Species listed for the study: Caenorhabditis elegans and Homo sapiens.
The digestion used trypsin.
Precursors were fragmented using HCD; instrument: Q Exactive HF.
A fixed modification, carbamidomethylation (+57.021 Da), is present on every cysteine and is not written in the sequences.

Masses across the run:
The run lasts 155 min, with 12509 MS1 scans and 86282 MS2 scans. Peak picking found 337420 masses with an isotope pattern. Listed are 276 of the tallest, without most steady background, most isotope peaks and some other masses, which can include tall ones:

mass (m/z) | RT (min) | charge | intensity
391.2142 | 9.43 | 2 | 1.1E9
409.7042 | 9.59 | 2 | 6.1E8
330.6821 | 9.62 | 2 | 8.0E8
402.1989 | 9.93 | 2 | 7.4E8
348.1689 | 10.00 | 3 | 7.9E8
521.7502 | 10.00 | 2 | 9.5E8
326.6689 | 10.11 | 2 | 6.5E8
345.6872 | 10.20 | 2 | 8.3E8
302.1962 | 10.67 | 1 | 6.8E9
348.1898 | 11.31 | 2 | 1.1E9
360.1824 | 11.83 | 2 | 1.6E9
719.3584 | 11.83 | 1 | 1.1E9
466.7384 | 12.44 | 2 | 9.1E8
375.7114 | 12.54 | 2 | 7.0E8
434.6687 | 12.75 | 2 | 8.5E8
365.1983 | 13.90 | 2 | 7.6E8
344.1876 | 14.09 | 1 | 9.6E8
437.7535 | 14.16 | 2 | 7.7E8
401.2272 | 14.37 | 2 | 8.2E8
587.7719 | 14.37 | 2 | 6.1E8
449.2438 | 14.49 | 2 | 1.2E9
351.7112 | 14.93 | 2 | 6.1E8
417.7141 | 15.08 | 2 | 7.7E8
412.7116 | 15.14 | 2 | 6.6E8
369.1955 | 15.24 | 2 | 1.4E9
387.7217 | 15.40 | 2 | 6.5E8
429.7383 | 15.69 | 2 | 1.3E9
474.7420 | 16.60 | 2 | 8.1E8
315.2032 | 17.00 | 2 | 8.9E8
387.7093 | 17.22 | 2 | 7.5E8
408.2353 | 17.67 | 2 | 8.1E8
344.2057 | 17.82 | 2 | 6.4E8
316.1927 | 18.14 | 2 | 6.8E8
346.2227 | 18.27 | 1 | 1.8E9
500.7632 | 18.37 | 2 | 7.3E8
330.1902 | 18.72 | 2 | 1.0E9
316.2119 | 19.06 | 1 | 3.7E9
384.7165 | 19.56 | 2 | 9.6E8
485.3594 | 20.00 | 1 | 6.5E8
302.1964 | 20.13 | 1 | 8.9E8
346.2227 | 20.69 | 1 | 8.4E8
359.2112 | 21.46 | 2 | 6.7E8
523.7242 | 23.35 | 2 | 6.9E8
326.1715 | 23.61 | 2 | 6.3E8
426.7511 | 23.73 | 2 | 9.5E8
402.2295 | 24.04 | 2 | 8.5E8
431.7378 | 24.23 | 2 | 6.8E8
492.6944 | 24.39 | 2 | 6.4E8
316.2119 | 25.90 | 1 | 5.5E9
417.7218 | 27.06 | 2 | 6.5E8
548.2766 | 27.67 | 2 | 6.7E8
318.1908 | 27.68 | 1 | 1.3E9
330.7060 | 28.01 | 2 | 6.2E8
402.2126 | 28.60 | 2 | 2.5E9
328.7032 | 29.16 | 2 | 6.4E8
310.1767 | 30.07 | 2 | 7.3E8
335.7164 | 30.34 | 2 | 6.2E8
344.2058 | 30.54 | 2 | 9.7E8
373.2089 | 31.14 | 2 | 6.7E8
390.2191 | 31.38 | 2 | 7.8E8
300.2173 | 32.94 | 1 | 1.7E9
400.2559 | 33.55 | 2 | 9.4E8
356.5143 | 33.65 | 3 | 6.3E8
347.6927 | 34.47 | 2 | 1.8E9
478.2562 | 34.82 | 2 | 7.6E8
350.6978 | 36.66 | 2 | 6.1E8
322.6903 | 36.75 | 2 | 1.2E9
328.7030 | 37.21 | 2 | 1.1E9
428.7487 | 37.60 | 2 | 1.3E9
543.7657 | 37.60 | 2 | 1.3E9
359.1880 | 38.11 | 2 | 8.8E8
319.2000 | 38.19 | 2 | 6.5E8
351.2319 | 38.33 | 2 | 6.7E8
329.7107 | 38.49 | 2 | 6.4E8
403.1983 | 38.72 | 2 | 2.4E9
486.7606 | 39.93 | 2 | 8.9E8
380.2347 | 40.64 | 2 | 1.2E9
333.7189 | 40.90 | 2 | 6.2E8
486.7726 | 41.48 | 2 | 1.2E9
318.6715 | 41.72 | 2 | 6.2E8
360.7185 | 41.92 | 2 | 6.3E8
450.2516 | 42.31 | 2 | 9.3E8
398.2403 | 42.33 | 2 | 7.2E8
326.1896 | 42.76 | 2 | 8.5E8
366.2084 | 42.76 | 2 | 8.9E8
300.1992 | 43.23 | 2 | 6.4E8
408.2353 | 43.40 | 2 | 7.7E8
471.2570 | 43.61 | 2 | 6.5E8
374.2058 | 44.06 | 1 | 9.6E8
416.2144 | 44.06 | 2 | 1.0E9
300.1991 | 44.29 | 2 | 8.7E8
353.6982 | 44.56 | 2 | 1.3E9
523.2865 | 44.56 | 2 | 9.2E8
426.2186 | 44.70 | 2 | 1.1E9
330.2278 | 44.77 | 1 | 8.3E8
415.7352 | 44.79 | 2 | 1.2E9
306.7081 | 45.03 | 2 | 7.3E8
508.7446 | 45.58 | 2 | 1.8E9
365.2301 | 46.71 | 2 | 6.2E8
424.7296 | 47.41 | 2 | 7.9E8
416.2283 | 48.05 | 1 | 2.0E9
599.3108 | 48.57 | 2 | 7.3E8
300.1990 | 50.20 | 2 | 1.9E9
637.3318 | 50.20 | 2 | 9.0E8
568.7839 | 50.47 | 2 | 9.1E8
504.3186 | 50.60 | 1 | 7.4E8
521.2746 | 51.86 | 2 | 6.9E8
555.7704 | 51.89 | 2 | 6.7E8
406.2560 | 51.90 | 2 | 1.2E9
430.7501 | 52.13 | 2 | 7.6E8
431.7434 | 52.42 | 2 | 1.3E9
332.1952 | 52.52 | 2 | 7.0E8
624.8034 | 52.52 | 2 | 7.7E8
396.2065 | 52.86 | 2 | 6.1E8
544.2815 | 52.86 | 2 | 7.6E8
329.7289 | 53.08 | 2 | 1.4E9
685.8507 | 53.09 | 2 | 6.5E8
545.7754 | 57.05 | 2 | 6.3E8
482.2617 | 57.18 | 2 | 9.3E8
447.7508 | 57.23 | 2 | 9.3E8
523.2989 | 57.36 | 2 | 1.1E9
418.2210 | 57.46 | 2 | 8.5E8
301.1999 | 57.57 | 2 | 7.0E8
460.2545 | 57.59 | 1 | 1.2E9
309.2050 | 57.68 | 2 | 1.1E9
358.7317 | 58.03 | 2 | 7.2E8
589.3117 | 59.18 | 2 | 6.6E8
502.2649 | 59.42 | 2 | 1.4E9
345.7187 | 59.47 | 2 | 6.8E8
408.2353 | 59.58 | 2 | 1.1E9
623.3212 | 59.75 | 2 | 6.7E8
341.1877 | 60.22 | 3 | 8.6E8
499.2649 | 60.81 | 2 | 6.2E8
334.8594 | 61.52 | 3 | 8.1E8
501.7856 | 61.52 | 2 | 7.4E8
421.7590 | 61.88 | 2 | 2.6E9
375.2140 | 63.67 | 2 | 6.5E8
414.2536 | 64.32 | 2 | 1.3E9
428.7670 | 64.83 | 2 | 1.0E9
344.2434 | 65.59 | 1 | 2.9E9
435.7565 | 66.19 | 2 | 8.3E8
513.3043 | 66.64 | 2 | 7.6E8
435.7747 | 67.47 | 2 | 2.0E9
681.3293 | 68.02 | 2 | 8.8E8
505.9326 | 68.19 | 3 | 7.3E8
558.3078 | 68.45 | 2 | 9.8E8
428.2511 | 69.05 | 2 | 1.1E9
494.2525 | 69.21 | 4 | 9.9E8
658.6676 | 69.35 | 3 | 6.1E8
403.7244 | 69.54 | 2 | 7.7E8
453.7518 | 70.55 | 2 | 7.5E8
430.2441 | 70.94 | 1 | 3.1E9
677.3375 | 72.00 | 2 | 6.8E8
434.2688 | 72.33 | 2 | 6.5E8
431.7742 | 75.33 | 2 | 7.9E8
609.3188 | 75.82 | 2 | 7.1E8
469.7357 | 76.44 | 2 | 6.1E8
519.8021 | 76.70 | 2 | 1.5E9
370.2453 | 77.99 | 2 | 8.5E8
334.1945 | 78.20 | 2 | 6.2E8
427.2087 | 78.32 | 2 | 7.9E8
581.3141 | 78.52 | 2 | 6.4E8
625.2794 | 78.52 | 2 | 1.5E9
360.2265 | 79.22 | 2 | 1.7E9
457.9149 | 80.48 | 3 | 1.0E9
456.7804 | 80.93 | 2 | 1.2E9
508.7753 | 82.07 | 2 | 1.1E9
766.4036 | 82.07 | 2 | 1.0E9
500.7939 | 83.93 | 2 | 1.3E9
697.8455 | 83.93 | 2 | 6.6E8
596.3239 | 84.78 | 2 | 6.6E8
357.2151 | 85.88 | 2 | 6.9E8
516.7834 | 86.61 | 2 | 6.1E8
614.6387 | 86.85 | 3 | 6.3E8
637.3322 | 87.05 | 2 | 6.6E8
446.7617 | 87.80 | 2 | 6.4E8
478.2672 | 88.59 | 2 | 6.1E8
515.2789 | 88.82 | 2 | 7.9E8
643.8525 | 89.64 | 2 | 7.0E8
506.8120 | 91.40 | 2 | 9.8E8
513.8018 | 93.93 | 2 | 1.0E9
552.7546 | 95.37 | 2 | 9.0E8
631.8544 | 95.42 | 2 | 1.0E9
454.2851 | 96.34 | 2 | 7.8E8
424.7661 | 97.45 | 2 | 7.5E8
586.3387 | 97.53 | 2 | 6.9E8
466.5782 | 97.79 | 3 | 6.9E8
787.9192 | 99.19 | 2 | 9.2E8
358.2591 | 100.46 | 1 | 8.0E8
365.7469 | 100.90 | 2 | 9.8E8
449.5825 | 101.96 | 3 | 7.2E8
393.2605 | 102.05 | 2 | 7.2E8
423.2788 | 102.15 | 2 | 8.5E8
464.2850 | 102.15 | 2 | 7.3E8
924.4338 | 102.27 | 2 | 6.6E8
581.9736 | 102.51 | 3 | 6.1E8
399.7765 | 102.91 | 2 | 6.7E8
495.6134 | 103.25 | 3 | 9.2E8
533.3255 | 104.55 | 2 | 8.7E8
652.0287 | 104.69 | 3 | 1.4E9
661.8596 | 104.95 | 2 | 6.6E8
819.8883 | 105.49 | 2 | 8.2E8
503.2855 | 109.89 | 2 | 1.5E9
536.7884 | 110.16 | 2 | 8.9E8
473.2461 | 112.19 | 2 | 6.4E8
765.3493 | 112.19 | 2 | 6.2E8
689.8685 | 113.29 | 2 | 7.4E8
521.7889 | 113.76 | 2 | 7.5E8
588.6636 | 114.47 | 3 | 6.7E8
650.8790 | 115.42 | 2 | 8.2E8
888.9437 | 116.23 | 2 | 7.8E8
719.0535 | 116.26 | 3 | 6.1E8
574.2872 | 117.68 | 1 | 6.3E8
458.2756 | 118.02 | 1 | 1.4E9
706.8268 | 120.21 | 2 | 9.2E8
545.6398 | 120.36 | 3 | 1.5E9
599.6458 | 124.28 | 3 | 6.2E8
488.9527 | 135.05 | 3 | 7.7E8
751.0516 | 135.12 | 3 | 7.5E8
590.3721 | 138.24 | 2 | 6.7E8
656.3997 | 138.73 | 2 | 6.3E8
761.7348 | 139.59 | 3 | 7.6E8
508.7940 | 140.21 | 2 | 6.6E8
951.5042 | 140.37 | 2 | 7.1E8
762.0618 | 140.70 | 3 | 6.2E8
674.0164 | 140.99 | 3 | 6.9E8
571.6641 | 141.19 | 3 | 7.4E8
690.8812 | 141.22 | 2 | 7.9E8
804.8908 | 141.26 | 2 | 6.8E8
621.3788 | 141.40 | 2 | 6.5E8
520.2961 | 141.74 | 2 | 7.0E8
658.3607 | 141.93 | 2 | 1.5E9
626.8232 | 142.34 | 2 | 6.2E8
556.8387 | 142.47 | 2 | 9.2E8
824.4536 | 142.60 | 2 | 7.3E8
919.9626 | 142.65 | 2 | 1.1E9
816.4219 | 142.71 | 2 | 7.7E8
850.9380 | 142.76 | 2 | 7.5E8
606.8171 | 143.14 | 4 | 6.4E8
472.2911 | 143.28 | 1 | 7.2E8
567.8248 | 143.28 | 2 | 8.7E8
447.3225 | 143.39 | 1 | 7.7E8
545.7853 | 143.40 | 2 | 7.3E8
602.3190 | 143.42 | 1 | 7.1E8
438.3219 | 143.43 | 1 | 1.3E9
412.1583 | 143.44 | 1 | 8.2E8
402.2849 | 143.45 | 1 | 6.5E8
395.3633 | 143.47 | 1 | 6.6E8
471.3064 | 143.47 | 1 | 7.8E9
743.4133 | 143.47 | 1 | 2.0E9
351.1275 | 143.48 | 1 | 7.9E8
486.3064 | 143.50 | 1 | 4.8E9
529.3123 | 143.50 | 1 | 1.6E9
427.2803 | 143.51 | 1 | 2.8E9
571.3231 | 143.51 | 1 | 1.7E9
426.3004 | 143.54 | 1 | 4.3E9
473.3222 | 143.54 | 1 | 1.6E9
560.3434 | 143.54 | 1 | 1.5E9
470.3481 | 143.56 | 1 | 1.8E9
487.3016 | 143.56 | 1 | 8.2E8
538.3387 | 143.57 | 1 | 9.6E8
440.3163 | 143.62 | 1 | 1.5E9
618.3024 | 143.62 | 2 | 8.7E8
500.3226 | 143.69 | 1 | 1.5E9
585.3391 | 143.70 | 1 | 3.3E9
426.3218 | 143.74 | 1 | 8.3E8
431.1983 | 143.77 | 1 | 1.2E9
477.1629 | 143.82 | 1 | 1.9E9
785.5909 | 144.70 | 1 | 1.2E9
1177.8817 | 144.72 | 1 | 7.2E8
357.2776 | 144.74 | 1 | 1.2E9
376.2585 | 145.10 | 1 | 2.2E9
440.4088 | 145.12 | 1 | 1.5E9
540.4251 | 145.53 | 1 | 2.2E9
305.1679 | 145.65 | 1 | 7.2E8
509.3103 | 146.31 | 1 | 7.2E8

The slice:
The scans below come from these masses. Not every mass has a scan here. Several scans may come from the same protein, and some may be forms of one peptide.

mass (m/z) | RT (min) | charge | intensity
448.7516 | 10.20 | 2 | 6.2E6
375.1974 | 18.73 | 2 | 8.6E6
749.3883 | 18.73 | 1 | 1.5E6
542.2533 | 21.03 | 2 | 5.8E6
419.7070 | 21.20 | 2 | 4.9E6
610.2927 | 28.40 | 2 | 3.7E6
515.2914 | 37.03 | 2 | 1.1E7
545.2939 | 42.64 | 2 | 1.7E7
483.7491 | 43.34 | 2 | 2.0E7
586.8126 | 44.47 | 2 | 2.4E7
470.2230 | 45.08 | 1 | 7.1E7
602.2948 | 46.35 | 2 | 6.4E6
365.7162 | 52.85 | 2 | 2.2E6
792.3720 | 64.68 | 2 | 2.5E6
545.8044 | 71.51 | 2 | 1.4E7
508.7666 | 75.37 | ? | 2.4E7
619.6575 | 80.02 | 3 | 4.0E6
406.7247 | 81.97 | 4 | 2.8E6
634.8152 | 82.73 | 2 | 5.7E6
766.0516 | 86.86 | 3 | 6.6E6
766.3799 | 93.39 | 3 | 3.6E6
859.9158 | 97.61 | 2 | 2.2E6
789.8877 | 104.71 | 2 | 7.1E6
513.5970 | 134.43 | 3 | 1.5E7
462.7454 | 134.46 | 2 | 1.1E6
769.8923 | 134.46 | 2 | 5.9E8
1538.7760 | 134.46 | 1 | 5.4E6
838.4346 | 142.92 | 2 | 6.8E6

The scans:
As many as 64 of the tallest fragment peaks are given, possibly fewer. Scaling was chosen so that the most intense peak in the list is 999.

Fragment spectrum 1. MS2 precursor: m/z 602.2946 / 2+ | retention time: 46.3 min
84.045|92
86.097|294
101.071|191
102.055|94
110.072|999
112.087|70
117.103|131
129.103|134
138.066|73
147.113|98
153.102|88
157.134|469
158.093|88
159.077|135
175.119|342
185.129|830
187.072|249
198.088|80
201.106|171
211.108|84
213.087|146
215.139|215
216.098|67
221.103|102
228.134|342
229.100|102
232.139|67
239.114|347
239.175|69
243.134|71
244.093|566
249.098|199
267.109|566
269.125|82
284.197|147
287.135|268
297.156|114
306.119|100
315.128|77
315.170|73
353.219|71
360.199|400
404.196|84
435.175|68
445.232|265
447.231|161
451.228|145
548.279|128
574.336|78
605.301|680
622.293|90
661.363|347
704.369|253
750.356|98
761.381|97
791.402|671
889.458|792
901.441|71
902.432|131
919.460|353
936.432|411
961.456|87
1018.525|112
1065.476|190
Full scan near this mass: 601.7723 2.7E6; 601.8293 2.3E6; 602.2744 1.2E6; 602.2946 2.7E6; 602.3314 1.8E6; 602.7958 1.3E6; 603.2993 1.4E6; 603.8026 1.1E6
Peptide: GEGAPMSSAQIR [very high, 99%]
Assigned peaks: Imm-E-H2O at 84.045; Imm-L/I at 86.097; Imm-Q at 101.071; Imm-E at 102.055; Imm-R-NH3 at 112.087; y1-NH3 at 158.093; a2 at 159.077; y1 at 175.119; b2 at 187.072; a3 at 216.098; b3 at 244.093; a4 at 287.135; b4 at 315.128; y8++ at 445.232; y5 at 574.336; y6 at 661.363; y8 at 889.458
Another precursor seems to contribute: ALVQSVGTGASGR (2+), giving b2 at 185.129; y2 at 232.139; b3 at 284.197; y5 at 447.231; y6 at 548.279; y7 at 605.301; y8 at 704.369; y9 at 791.402; y10 at 919.460; y11 at 1018.525

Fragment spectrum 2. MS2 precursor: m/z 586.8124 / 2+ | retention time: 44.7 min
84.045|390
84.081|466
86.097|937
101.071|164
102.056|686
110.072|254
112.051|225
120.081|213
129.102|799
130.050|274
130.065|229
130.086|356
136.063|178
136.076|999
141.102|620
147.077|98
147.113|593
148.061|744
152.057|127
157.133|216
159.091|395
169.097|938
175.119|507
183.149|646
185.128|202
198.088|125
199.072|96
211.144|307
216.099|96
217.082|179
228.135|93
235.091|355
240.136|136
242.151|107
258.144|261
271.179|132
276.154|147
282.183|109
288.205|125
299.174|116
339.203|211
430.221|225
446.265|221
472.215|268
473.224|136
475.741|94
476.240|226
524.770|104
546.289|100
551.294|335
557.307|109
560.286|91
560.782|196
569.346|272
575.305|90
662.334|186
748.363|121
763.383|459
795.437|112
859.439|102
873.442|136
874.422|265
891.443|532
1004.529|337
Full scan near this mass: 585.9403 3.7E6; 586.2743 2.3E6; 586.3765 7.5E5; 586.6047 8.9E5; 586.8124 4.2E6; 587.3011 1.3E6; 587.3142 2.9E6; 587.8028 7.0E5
Peptide: APIQTSEGLEK [very high, 99%]
Assigned peaks: Imm-E-H2O at 84.045; Imm-K-NH3 at 84.081; Imm-L/I at 86.097; Imm-Q at 101.071; Imm-E at 102.056; y1-H2O at 129.102; y1-NH3 at 130.086; a2 at 141.102; y1 at 147.113; b2 at 169.097; y2-H2O at 258.144; y2 at 276.154; b3 at 282.183; int PIQ at 339.203; y4 at 446.265; y10++ at 551.294; y5 at 575.305; y6 at 662.334; y7 at 763.383; y8-H2O at 873.442; y8-NH3 at 874.422; y8 at 891.443; y9 at 1004.529

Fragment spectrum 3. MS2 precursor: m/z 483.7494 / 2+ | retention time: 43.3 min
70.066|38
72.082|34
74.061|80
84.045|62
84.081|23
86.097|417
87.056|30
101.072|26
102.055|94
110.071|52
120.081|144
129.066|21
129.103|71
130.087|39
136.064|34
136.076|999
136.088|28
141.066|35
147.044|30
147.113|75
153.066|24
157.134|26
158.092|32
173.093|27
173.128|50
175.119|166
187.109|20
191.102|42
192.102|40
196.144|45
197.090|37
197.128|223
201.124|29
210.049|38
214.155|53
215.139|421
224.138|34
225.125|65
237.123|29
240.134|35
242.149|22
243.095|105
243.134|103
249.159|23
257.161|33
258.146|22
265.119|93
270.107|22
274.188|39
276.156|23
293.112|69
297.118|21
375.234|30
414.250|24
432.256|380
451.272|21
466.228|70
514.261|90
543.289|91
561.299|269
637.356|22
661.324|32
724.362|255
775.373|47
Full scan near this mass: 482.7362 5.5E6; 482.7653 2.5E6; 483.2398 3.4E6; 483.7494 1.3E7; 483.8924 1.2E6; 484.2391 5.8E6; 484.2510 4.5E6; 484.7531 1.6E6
Peptide: ELYEGTVR [high, 95%]
Assigned peaks: Imm-V at 72.082; Imm-T at 74.061; Imm-E-H2O at 84.045; Imm-L/I at 86.097; a1 at 102.055; Imm-Y at 136.076; y1-NH3 at 158.092; int TV-CO at 173.128; y1 at 175.119; int TV at 201.124; a2 at 215.139; b2-H2O at 225.125; int GTV-H2O at 240.134; b2 at 243.134; y2-NH3 at 257.161; int GTV at 258.146; int YE-CO at 265.119; y2 at 274.188; int YE at 293.112; y3 at 375.234; y4-H2O at 414.250; y4 at 432.256; y5-H2O at 543.289; y5 at 561.299; y6 at 724.362

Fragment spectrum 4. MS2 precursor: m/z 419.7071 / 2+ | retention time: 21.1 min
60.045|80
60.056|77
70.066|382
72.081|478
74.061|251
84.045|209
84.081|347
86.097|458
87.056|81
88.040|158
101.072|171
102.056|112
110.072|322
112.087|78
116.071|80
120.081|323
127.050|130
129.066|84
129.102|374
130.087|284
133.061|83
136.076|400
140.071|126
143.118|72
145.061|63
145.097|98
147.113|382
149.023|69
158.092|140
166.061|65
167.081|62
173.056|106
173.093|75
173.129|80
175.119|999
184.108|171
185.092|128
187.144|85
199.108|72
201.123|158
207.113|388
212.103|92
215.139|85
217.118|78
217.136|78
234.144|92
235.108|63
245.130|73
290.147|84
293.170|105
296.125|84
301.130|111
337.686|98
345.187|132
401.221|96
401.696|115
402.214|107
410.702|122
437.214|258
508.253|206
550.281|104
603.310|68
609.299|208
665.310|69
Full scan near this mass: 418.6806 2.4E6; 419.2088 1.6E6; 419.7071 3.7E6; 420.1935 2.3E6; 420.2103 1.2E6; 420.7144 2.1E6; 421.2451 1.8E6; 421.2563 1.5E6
Peptide: QTTAFDR [very high, 98%]
Assigned peaks: Imm-T at 74.061; Imm-Q-NH3 at 84.045; Imm-D at 88.040; a1 at 101.072; Imm-R-NH3 at 112.087; Imm-F at 120.081; y1-NH3 at 158.092; y1 at 175.119; b2-H2O at 212.103; y2 at 290.147; parent-H2O++ at 410.702; y3 at 437.214; y4 at 508.253; y5 at 609.299

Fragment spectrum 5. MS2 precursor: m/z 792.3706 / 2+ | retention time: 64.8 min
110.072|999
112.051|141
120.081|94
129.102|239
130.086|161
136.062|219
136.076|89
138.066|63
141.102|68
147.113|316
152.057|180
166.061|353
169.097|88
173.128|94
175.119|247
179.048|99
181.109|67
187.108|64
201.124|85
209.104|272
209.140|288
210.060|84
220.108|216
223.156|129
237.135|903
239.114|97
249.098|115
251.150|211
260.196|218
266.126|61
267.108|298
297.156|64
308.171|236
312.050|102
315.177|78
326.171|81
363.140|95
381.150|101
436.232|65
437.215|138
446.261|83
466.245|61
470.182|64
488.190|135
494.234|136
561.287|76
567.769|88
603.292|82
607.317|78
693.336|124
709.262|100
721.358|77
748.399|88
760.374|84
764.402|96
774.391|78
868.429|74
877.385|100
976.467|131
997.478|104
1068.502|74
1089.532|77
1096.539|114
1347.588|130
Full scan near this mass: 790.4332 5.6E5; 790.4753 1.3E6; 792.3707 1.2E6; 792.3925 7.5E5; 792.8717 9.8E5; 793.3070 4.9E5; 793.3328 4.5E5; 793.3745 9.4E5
Peptide: HLEEM[Oxidation]DNGGPLDIK [low, 60%]
Assigned peaks: Imm-H at 110.072; y1-H2O at 129.102; y1-NH3 at 130.086; y1 at 147.113; a2 at 223.156; b2 at 251.150; y2 at 260.196; int PLD at 326.171; parent-CH4SO++ at 760.374
Another precursor seems to contribute: HENLIVSGGDDGELK (2+), giving b2 at 267.108; b3 at 381.150; y4 at 446.261; b4 at 494.234; y5 at 561.287; b5 at 607.317; y9 at 877.385

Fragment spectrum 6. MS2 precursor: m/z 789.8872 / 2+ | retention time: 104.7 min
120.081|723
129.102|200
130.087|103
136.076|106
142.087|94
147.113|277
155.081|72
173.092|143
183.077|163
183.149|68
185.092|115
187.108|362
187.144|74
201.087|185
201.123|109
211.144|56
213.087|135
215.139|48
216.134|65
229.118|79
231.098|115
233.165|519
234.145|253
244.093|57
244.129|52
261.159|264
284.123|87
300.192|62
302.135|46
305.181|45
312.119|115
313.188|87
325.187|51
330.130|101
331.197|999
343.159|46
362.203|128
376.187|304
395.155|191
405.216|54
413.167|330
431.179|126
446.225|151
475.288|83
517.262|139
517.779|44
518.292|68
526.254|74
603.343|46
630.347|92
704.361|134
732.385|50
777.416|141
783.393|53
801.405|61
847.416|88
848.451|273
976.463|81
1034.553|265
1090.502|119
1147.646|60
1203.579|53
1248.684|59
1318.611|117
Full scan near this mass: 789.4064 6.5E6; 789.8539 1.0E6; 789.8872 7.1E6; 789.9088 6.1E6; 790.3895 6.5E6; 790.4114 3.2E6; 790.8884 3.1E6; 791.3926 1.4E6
Peptide: FLDLNEDEQLTNK [very high, 99%]
Assigned peaks: Imm-F at 120.081; y1-H2O at 129.102; y1-NH3 at 130.087; y1 at 147.113; a2 at 233.165; y2-NH3 at 244.129; b2 at 261.159; int DLN at 343.159; y3 at 362.203; b3 at 376.187; y4 at 475.288; y5 at 603.343; y6 at 732.385; y7 at 847.416; y8 at 976.463; y9 at 1090.502; y10 at 1203.579; b11 at 1318.611

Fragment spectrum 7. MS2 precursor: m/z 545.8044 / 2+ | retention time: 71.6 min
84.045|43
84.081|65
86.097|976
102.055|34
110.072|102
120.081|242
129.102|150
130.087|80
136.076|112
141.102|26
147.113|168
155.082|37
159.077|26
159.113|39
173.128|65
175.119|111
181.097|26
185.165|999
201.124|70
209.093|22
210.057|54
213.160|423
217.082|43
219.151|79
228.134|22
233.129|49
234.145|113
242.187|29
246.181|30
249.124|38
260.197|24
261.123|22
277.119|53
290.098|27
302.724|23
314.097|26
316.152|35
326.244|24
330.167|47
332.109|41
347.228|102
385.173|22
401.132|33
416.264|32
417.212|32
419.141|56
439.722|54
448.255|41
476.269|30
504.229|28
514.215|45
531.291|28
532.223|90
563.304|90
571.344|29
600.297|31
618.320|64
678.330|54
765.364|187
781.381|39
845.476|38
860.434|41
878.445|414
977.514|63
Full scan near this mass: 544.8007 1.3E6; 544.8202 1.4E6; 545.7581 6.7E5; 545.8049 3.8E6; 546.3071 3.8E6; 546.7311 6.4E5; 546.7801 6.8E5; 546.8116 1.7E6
Peptide: IVLSDSELSK [very high, 99%]
Assigned peaks: Imm-E-H2O at 84.045; Imm-K-NH3 at 84.081; Imm-L/I at 86.097; Imm-E at 102.055; y1-H2O at 129.102; y1-NH3 at 130.087; y1 at 147.113; int LS-CO at 173.128; a2 at 185.165; int LS at 201.124; b2 at 213.160; int SE at 217.082; y2 at 234.145; int SDS at 290.098; int DSE-H2O at 314.097; int LSD at 316.152; b3 at 326.244; int SEL at 330.167; int DSE at 332.109; y3 at 347.228; int SDSE at 419.141; y8++ at 439.722; y4 at 476.269; y5 at 563.304; y6 at 678.330; y7 at 765.364; y8-H2O at 860.434; y8 at 878.445; y9 at 977.514

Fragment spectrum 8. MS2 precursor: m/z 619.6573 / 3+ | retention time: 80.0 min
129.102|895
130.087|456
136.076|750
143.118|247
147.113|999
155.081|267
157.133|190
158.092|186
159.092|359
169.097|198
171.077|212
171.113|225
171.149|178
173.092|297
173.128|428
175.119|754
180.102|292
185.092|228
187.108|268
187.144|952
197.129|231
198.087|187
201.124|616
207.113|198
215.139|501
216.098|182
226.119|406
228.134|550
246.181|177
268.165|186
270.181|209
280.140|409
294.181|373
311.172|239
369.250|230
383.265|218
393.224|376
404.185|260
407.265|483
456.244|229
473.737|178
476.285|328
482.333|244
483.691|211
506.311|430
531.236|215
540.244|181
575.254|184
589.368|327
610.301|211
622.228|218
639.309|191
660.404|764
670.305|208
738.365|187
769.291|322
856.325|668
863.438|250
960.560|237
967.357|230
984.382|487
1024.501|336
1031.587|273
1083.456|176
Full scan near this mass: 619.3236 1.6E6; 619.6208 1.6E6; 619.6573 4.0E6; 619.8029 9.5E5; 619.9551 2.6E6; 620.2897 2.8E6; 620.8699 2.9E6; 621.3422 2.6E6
Peptide: QSLTEEHANSVALTISR as its M+1 isotope [high, 90%]
Assigned peaks: y1-NH3 at 158.092; y1 at 175.119; b2-H2O at 198.087; b2 at 216.098; b3-H2O at 311.172; b7-H2O++ at 404.185; y4 at 476.285; b10-H2O++ at 540.244; y5 at 589.368; y6 at 660.404; b6-H2O at 670.305; y9 at 960.560; y10 at 1031.587

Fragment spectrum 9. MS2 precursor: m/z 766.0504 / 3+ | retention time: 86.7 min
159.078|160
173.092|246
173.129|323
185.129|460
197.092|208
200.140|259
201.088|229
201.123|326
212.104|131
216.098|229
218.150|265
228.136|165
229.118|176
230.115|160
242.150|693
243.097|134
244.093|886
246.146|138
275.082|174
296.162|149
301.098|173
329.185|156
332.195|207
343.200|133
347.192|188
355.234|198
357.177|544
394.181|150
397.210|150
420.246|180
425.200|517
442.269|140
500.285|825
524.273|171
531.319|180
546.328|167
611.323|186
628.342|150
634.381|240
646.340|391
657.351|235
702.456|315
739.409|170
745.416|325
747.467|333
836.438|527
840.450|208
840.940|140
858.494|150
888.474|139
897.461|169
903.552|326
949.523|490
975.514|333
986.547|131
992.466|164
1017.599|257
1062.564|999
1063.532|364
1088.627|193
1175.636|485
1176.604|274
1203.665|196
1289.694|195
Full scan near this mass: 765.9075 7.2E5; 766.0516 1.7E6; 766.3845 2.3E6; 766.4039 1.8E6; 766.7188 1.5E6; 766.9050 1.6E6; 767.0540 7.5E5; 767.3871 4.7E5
Peptide: ALGTCNSDSTNILLAHQPNAAK [very high, 99%]
Assigned peaks: b2 at 185.129; y2-H2O at 200.140; y2-NH3 at 201.123; y2 at 218.150; b3 at 242.150; int TNI at 329.185; b4 at 343.200; int TNIL at 442.269; y5 at 500.285; y6 at 628.342; y14++ at 739.409; y8 at 836.438; y17++ at 897.461; y9 at 949.523

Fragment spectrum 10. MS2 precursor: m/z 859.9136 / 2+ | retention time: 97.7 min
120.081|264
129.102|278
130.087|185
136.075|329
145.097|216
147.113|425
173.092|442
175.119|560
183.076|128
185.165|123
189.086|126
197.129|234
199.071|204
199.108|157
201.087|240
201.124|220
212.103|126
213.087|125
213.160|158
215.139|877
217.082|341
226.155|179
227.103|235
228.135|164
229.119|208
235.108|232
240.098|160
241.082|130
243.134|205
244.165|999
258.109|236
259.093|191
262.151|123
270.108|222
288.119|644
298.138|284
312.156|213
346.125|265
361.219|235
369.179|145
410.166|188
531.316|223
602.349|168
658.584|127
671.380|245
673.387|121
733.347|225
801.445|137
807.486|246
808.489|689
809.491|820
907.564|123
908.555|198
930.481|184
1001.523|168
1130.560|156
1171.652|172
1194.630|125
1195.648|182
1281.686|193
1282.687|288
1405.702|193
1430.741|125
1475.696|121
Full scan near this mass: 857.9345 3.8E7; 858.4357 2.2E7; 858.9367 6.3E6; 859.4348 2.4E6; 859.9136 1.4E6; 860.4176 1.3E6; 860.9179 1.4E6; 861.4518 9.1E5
Peptide: EISEEEAEQAASSIPK as its M+1 isotope [very high, 99%]
Assigned peaks: y1-H2O at 129.102; y1-NH3 at 130.087; y1 at 147.113; a2 at 215.139; y2-H2O at 226.155; b2 at 243.134; y2 at 244.165; b3-H2O at 312.156; int SEE at 346.125; y5 at 531.316; y6 at 602.349; y7 at 673.387; y8 at 801.445; y9 at 930.481; y10 at 1001.523; y11 at 1130.560; y14 at 1475.696

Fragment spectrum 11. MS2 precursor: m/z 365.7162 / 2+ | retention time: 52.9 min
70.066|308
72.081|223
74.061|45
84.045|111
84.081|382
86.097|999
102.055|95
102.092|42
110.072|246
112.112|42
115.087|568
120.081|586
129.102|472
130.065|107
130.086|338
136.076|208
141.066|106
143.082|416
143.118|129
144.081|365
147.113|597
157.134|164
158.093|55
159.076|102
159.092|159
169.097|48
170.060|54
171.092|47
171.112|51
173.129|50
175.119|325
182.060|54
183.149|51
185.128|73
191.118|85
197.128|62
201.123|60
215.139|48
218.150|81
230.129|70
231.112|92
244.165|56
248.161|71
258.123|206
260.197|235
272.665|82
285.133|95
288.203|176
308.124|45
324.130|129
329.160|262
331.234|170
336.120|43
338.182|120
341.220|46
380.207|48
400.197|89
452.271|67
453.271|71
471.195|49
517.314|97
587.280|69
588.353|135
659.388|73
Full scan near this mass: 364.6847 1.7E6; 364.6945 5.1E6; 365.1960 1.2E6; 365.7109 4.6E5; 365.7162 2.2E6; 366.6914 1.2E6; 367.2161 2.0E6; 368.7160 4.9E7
Peptide: AAAWAIK [very high, 99%]
Assigned peaks: Imm-K-NH3 at 84.081; Imm-L/I at 86.097; a2 at 115.087; y1-H2O at 129.102; y1-NH3 at 130.086; b2 at 143.082; y1 at 147.113; Imm-W at 159.092; y2 at 260.197; int AAW at 329.160; y3 at 331.234; b4 at 400.197; y4 at 517.314; y5 at 588.353; y6 at 659.388

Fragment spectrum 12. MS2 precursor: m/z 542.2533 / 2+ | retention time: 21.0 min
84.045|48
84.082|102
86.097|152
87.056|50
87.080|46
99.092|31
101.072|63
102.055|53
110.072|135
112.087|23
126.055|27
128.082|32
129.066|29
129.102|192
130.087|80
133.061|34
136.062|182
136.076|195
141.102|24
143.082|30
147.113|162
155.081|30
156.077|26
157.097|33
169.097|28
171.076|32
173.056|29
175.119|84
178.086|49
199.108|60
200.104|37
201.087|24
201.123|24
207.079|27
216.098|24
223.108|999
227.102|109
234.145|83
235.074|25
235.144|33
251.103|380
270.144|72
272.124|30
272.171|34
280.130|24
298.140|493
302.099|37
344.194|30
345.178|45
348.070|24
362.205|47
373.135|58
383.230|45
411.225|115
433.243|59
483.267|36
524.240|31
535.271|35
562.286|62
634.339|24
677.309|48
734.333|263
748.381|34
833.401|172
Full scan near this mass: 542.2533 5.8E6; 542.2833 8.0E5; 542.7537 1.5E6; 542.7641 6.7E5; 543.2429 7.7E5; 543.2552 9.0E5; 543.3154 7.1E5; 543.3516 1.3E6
Peptide: M[Oxidation]STNVSDSVK [high, 90%]
Assigned peaks: Imm-K-NH3 at 84.082; Imm-N at 87.056; y1-H2O at 129.102; y1-NH3 at 130.087; y1 at 147.113; b2-CH4SO at 171.076; a2 at 207.079; b2 at 235.074; b3-CH4SO at 272.124; y5 at 535.271; y6 at 634.339; y7 at 748.381

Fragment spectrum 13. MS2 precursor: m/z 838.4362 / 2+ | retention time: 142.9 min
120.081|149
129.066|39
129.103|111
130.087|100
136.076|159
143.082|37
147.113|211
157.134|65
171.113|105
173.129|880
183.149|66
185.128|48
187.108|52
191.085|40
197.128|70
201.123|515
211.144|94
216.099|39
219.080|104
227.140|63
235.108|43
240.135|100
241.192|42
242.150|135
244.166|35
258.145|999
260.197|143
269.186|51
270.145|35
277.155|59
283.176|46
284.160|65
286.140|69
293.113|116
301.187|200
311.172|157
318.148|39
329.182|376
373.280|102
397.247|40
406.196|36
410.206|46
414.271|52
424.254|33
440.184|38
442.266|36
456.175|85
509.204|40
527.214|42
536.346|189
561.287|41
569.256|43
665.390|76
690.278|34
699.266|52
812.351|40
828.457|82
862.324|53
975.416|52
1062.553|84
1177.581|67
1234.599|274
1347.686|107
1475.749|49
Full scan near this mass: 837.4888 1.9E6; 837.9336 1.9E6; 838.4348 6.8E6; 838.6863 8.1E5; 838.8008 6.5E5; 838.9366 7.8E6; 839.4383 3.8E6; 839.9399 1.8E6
Peptide: SLGALGDSFYEYLIK [very high, 99%]
Assigned peaks: Imm-F at 120.081; int GA at 129.066; y1-H2O at 129.103; y1-NH3 at 130.087; Imm-Y at 136.076; y1 at 147.113; int AL-CO at 157.134; int LG at 171.113; a2 at 173.129; int AL at 185.128; b2 at 201.123; int SF at 235.108; b3-H2O at 240.135; int LGA at 242.150; b3 at 258.145; y2 at 260.197; int YL at 277.155; int LGD at 286.140; int YE at 293.113; a4 at 301.187; b4-H2O at 311.172; b4 at 329.182; y3 at 373.280; int EYL at 406.196; a5 at 414.271; b5-H2O at 424.254; int FYE at 440.184; b5 at 442.266; int YEY at 456.175; int SFYE at 527.214; y4 at 536.346; y5 at 665.390; y6 at 828.457; y8 at 1062.553; y9 at 1177.581; y10 at 1234.599; y11 at 1347.686; y13 at 1475.749

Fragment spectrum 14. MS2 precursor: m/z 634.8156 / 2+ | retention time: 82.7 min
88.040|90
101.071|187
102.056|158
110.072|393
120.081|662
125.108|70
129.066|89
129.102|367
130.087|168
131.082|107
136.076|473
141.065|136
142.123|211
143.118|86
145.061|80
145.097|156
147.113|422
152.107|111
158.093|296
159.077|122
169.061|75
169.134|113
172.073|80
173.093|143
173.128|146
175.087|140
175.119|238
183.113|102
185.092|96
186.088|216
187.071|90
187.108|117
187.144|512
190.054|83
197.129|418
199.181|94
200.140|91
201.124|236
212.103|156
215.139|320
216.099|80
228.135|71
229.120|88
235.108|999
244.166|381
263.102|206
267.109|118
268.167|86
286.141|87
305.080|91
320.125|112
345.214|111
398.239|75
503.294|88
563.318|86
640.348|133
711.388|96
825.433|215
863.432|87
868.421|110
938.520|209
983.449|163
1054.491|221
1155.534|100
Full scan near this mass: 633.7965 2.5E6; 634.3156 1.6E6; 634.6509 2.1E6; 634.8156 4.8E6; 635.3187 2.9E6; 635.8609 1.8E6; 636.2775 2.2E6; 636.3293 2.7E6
Peptide: LTADSSMFATPK [very high, 99%]
Assigned peaks: Imm-D at 88.040; Imm-F at 120.081; y1-H2O at 129.102; y1-NH3 at 130.087; y1 at 147.113; a2 at 187.144; b2-H2O at 197.129; b2 at 215.139; y2 at 244.166; b3-H2O at 268.167; y3 at 345.214; y4-H2O at 398.239; y5 at 563.318; y8 at 868.421; y9 at 983.449; y10 at 1054.491; y11 at 1155.534

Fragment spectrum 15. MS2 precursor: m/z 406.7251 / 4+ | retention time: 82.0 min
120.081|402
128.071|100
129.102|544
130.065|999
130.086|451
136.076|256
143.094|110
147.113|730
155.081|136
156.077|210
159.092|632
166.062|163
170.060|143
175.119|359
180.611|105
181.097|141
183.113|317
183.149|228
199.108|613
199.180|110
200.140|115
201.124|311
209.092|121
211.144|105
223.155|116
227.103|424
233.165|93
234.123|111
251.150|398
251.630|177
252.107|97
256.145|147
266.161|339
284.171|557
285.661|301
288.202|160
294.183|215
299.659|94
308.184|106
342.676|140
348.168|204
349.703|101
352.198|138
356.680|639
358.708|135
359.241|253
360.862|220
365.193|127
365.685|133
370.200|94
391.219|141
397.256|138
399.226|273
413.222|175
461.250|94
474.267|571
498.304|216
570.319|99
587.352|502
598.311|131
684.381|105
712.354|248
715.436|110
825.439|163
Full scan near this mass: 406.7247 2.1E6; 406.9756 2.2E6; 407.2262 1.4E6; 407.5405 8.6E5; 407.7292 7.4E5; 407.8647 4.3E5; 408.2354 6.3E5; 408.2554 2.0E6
Peptide: EVHLHNLPWTIHK [very high, 99%]
Assigned peaks: y1-H2O at 129.102; y1-NH3 at 130.086; y1 at 147.113; Imm-W at 159.092; a2 at 201.124; y2-H2O at 266.161; y2 at 284.171; b5-H2O++ at 299.659; b3-H2O at 348.168; int TIH at 352.198; b6-H2O++ at 356.680; int LHN at 365.193; b6++ at 365.685; y6++ at 391.219; y3 at 397.256; b7-H2O++ at 413.222; b4-H2O at 461.250; y4 at 498.304; b5-H2O at 598.311; y5 at 684.381; b6-H2O at 712.354; b7-H2O at 825.439

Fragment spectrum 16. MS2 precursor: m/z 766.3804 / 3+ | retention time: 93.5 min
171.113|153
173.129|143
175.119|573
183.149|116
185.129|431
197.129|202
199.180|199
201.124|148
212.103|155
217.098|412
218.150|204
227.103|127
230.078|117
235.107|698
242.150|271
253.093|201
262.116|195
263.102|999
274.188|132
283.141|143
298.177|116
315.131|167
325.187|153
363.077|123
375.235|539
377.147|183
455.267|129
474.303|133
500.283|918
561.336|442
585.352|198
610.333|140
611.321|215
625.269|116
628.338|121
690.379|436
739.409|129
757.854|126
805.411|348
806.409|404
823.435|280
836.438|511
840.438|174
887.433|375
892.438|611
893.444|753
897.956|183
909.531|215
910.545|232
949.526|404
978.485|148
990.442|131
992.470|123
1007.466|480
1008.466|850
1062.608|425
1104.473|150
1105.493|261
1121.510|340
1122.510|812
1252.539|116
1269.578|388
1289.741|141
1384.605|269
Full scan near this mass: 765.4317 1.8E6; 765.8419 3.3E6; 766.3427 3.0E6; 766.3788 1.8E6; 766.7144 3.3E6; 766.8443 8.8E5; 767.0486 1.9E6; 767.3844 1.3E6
Against scan 9, the neutral mass is about 0.99 Da heavier. Shared peaks include scan 9's b2, b3, y2, y5, y6, y8, y9 and y14++. Shifted by that mass, divided by the ion's charge: that scan's y17++ to 897.956.
Peptide: ALGTCN[Deamidated]SDSTNILLAHQPNAAK [very high, 98%]
Assigned peaks: b2 at 185.129; y2-NH3 at 201.124; y2 at 218.150; b3 at 242.150; int PNA at 283.141; b4-H2O at 325.187; y5 at 500.283; y6-NH3 at 611.321; y6 at 628.338; y14++ at 739.409; y8 at 836.438; y16++ at 840.438; y17++ at 897.956; y9 at 949.526; y10 at 1062.608; y12 at 1289.741

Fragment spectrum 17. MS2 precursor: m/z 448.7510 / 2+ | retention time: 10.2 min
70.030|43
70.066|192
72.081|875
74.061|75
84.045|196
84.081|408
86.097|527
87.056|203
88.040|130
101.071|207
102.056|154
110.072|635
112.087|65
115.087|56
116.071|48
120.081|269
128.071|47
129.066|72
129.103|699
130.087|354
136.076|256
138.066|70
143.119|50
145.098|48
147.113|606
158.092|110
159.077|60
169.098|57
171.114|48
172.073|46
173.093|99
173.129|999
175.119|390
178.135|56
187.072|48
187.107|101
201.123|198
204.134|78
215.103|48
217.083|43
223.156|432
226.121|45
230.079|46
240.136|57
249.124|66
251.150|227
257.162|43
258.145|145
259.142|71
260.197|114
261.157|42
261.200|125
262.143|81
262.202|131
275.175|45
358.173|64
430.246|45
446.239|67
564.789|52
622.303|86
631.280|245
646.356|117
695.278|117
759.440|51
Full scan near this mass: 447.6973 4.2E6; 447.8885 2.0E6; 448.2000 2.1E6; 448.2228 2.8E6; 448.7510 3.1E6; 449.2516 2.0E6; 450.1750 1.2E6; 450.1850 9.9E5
Peptide: HITVNGQK [very high, 99%]
Assigned peaks: Imm-V at 72.081; Imm-T at 74.061; Imm-Q-NH3 at 84.045; Imm-K-NH3 at 84.081; Imm-L/I at 86.097; Imm-N at 87.056; Imm-Q at 101.071; Imm-H at 110.072; y1-H2O at 129.103; y1-NH3 at 130.087; y1 at 147.113; a2 at 223.156; b2 at 251.150; y2-H2O at 257.162; y2-NH3 at 258.145; y2 at 275.175; y4 at 446.239; y6 at 646.356; y7 at 759.440

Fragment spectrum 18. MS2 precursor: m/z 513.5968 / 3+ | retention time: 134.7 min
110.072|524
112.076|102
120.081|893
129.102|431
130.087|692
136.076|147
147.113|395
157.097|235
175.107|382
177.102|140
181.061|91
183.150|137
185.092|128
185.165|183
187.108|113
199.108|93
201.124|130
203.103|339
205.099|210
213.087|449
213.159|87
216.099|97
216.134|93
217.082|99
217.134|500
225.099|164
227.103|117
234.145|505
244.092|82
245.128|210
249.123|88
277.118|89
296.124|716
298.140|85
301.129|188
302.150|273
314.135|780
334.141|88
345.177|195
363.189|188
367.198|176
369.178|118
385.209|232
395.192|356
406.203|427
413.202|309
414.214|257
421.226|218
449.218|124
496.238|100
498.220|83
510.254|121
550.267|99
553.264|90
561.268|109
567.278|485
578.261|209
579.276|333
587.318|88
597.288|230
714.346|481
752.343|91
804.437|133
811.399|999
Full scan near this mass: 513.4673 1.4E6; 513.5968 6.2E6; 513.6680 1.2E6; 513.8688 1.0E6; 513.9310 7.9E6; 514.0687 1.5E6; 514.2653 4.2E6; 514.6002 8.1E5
Peptide: TTPDTVIPFGFESK [very high, 99%]
Assigned peaks: Imm-F at 120.081; y1-H2O at 129.102; y1-NH3 at 130.087; y1 at 147.113; a2 at 175.107; int FG-CO at 177.102; b2-H2O at 185.092; int VI-CO at 185.165; int TP at 199.108; int TV at 201.124; b2 at 203.103; int FG at 205.099; int PD at 213.087; int VI at 213.159; y2-H2O at 216.134; int DT at 217.082; int PF-CO at 217.134; y2 at 234.145; int PF at 245.128; int FE-CO at 249.123; int FE at 277.118; int TPD-H2O at 296.124; int PFG at 302.150; int TPD at 314.135; int GFE at 334.141; y3-H2O at 345.177; y3 at 363.189; y7++ at 406.203; int PDTV at 413.202; int PFGF at 449.218; b5-H2O at 498.220; y4 at 510.254; y5 at 567.278; int PFGFE at 578.261; b6-H2O at 597.288; y6 at 714.346; y7 at 811.399

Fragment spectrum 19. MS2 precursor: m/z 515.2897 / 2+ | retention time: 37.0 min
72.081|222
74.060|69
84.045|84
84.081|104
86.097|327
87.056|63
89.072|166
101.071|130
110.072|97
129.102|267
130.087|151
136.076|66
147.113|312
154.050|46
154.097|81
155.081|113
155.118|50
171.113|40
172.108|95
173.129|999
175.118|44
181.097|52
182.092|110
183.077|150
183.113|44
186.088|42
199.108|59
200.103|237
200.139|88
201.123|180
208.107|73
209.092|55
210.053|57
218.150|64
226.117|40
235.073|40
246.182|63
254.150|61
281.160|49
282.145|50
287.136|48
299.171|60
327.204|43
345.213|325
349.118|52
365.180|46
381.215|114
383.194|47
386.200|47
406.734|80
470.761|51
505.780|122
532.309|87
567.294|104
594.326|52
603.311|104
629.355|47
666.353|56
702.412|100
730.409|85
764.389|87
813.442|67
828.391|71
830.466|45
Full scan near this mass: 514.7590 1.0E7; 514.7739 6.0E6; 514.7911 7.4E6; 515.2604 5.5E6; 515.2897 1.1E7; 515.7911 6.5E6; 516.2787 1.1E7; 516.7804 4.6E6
Peptide: AQQGIANSLK [high, 90%]
Assigned peaks: Imm-Q-NH3 at 84.045; Imm-K-NH3 at 84.081; Imm-L/I at 86.097; Imm-N at 87.056; Imm-Q at 101.071; y1-H2O at 129.102; y1-NH3 at 130.087; y1 at 147.113; a2 at 172.108; b2-H2O at 182.092; b2-NH3 at 183.077; b2 at 200.103; int QGI at 299.171; int IANS at 386.200; y8-H2O++ at 406.734; y9-H2O++ at 470.761; y5 at 532.309; y7 at 702.412; y8-NH3 at 813.442; y8 at 830.466

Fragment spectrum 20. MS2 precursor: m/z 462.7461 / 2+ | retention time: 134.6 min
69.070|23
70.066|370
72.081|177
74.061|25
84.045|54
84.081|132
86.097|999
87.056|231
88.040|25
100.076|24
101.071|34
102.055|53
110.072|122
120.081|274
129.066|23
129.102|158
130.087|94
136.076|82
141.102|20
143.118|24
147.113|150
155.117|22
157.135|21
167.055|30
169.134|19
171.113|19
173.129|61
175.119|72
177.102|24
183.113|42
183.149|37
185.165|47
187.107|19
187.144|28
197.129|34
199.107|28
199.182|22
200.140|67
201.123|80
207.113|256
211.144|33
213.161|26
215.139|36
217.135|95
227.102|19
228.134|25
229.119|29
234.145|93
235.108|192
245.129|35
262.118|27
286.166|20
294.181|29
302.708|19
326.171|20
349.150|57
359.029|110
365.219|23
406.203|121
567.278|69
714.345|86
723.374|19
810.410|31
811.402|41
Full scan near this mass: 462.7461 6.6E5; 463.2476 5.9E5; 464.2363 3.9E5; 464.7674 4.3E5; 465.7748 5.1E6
Compared with scan 18, the neutral mass is about 614.29 Da lighter. The two peak together, so the shorter may have broken off the longer in the ion source. Recurring here: that scan's y1, y2, y5, y6, y7 and y7++.
Peptide: IPFGFESK [high, 95%]
Assigned peaks: Imm-P at 70.066; Imm-E-H2O at 84.045; Imm-K-NH3 at 84.081; Imm-L/I at 86.097; Imm-E at 102.055; Imm-F at 120.081; y1-H2O at 129.102; y1-NH3 at 130.087; y1 at 147.113; a2 at 183.149; b2 at 211.144; int PF-CO at 217.135; y2 at 234.145; int PF at 245.129; y7++ at 406.203; y5 at 567.278; y6 at 714.345; y7 at 811.402

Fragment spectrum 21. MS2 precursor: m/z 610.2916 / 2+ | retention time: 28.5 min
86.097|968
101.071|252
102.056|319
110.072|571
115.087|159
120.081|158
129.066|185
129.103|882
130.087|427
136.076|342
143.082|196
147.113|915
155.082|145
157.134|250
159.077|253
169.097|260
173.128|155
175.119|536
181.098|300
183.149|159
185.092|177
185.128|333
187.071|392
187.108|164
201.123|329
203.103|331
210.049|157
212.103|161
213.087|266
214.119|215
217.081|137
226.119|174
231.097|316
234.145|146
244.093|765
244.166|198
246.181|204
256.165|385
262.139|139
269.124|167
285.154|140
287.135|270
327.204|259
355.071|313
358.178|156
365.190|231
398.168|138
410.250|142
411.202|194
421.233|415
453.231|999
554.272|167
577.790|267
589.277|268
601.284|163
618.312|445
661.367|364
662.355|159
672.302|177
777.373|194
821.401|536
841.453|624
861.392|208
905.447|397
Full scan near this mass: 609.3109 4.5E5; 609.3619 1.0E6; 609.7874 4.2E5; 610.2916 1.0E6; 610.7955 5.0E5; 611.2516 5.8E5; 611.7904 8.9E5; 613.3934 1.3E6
Compared with scan 1, the neutral mass is about 15.99 Da heavier. The peaks in common include scan 1's b2, b3, y1 and y6. Moved by the same mass, divided by the ion's charge: that scan's y8 to 905.447, y8++ to 453.231.
Peptide: GEGAPM[Oxidation]SSAQIR [high, 90%]
Assigned peaks: Imm-L/I at 86.097; Imm-Q at 101.071; Imm-E at 102.056; a2 at 159.077; y1 at 175.119; b2 at 187.071; int GAP at 226.119; b3 at 244.093; int SAQ-H2O at 269.124; int SAQ at 287.135; y8-CH4SO++ at 421.233; y8++ at 453.231; parent-H2O++ at 601.284; y6 at 661.367; y8-CH4SO at 841.453; y8 at 905.447

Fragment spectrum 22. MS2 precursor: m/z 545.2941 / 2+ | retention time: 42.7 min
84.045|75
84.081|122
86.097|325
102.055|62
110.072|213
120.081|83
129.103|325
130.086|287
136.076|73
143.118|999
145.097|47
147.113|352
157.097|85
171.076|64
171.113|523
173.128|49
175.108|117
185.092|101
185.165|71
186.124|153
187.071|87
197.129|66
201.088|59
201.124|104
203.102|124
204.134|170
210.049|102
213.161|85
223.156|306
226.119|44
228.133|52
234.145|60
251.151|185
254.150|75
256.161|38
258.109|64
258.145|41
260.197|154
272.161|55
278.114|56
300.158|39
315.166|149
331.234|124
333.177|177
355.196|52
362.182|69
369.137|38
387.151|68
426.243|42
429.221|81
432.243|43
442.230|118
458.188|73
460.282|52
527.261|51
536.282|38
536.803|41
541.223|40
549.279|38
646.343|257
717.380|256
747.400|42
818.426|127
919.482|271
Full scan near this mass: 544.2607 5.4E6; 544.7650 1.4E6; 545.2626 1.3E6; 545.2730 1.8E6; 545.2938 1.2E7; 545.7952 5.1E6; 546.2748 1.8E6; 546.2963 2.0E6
Peptide: AVTTAGEEALK [very high, 99%]
Assigned peaks: Imm-E-H2O at 84.045; Imm-K-NH3 at 84.081; Imm-L/I at 86.097; Imm-E at 102.055; y1-H2O at 129.103; y1-NH3 at 130.086; a2 at 143.118; y1 at 147.113; b2 at 171.113; int VT-CO at 173.128; int TT-CO at 175.108; int TT-H2O at 185.092; int GE at 187.071; int EA at 201.088; int VT at 201.124; int TT at 203.102; b3-H2O at 254.150; int AGE at 258.109; y2 at 260.197; b3 at 272.161; y3 at 331.234; b4-H2O at 355.196; int AGEE at 387.151; y4 at 460.282; y6 at 646.343; y7 at 717.380; y8 at 818.426; y9 at 919.482

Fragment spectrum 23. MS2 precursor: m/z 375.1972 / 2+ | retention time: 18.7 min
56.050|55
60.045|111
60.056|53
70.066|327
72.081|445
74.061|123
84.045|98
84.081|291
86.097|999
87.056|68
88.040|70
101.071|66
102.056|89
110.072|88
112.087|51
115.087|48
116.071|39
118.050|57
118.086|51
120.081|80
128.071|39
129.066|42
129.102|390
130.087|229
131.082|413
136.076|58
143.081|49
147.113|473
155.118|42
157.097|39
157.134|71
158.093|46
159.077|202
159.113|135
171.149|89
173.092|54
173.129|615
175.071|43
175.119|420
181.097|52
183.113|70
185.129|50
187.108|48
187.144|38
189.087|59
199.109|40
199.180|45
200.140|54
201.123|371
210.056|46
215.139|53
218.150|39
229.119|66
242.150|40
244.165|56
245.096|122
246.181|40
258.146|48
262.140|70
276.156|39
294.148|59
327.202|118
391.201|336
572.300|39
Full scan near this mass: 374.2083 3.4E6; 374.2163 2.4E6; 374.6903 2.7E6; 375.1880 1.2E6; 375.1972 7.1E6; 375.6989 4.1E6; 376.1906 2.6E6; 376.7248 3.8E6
Peptide: SASIPM[Oxidation]K [high, 95%]
Assigned peaks: a1 at 60.045; Imm-P at 70.066; Imm-K-NH3 at 84.081; Imm-L/I at 86.097; y1-H2O at 129.102; y1-NH3 at 130.087; a2 at 131.082; y1 at 147.113; b2 at 159.077; y2 at 294.148; y3-CH4SO at 327.202; y3 at 391.201

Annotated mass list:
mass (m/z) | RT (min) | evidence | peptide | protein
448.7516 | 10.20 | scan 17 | HITVNGQK | F40B5.2
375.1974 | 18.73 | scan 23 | SASIPM[Oxidation]K | F40B5.2
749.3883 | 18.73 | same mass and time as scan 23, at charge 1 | SASIPM[Oxidation]K | F40B5.2
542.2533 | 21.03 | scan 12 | M[Oxidation]STNVSDSVK | B0272.3
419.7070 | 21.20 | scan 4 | QTTAFDR | lnp-1
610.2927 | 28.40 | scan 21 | GEGAPM[Oxidation]SSAQIR | fkb-7
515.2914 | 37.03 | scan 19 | AQQGIANSLK | B0272.3
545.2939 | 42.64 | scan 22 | AVTTAGEEALK | xpo-1
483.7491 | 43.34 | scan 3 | ELYEGTVR | eelo-2
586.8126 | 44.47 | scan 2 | APIQTSEGLEK | mans-2
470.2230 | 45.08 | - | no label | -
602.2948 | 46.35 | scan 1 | GEGAPMSSAQIR | fkb-7
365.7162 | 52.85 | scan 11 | AAAWAIK | glit-1
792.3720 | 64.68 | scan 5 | HLEEM[Oxidation]DNGGPLDIK (uncertain) | fkb-7, if the peptide is right
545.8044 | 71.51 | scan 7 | IVLSDSELSK | F40B5.2
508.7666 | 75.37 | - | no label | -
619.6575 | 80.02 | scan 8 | QSLTEEHANSVALTISR as its M+1 isotope | eelo-2
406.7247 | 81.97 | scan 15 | EVHLHNLPWTIHK | glit-1
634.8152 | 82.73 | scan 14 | LTADSSMFATPK | lnp-1
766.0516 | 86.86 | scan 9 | ALGTCNSDSTNILLAHQPNAAK | F40B5.2
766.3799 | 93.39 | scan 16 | ALGTCN[Deamidated]SDSTNILLAHQPNAAK | F40B5.2
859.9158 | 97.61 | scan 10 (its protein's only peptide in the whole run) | EISEEEAEQAASSIPK as its M+1 isotope | Myeloid leukemia factor (Q9XXH7) (rests on one peptide)
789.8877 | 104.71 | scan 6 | FLDLNEDEQLTNK | fkb-7
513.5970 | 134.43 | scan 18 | TTPDTVIPFGFESK | rps-24
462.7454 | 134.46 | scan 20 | IPFGFESK | rps-24
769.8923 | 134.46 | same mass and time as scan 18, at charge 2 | TTPDTVIPFGFESK | rps-24
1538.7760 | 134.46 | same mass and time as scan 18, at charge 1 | TTPDTVIPFGFESK | rps-24
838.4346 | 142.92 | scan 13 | SLGALGDSFYEYLIK | mans-2

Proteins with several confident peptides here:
- Scans 1, 6 and 21: 2 peptides of peptidylprolyl isomerase (fkb-7, O61826). These scans cover residues 51-62 and 192-204 of its 318 residues. Scan 5 may belong here too.
- Scans 2 and 13: 2 peptides of Mannosyl-oligosaccharide 1,2-alpha-mannosidase mans-2 (mans-2, Q18788). These scans cover residues 112-122 and 353-367 of its 590 residues.
- Scans 3 and 8: 2 peptides of Peptidase M3A/M3B catalytic domain-containing protein (eelo-2, O62512). These scans cover residues 89-96 and 605-621 of its 772 residues.
- Scans 4 and 14: 2 peptides of Endoplasmic reticulum junction formation protein lunapark-1 (lnp-1, Q17667). These scans cover residues 159-170 and 212-218 of its 342 residues.
- Scans 7, 9, 16, 17 and 23: 4 peptides of Putative metallophosphoesterase F40B5.2 (F40B5.2, Q09320). These scans cover residues 234-240, 348-355 and 381-412 of its 482 residues.
- Scans 11 and 15: 2 peptides of Neuroligin-like protein glit-1 (glit-1, Q20826). These scans cover residues 68-80 and 468-474 of its 730 residues.
- Scans 12 and 19: 2 peptides of Probable 3-hydroxyacyl-CoA dehydrogenase B0272.3 (B0272.3, P41938). These scans cover residues 61-70 and 97-106 of its 309 residues.
- Scans 18 and 20: 2 peptides of Small ribosomal subunit protein eS24 (rps-24, Q1XFY9). These scans cover residues 50-63 of its 131 residues.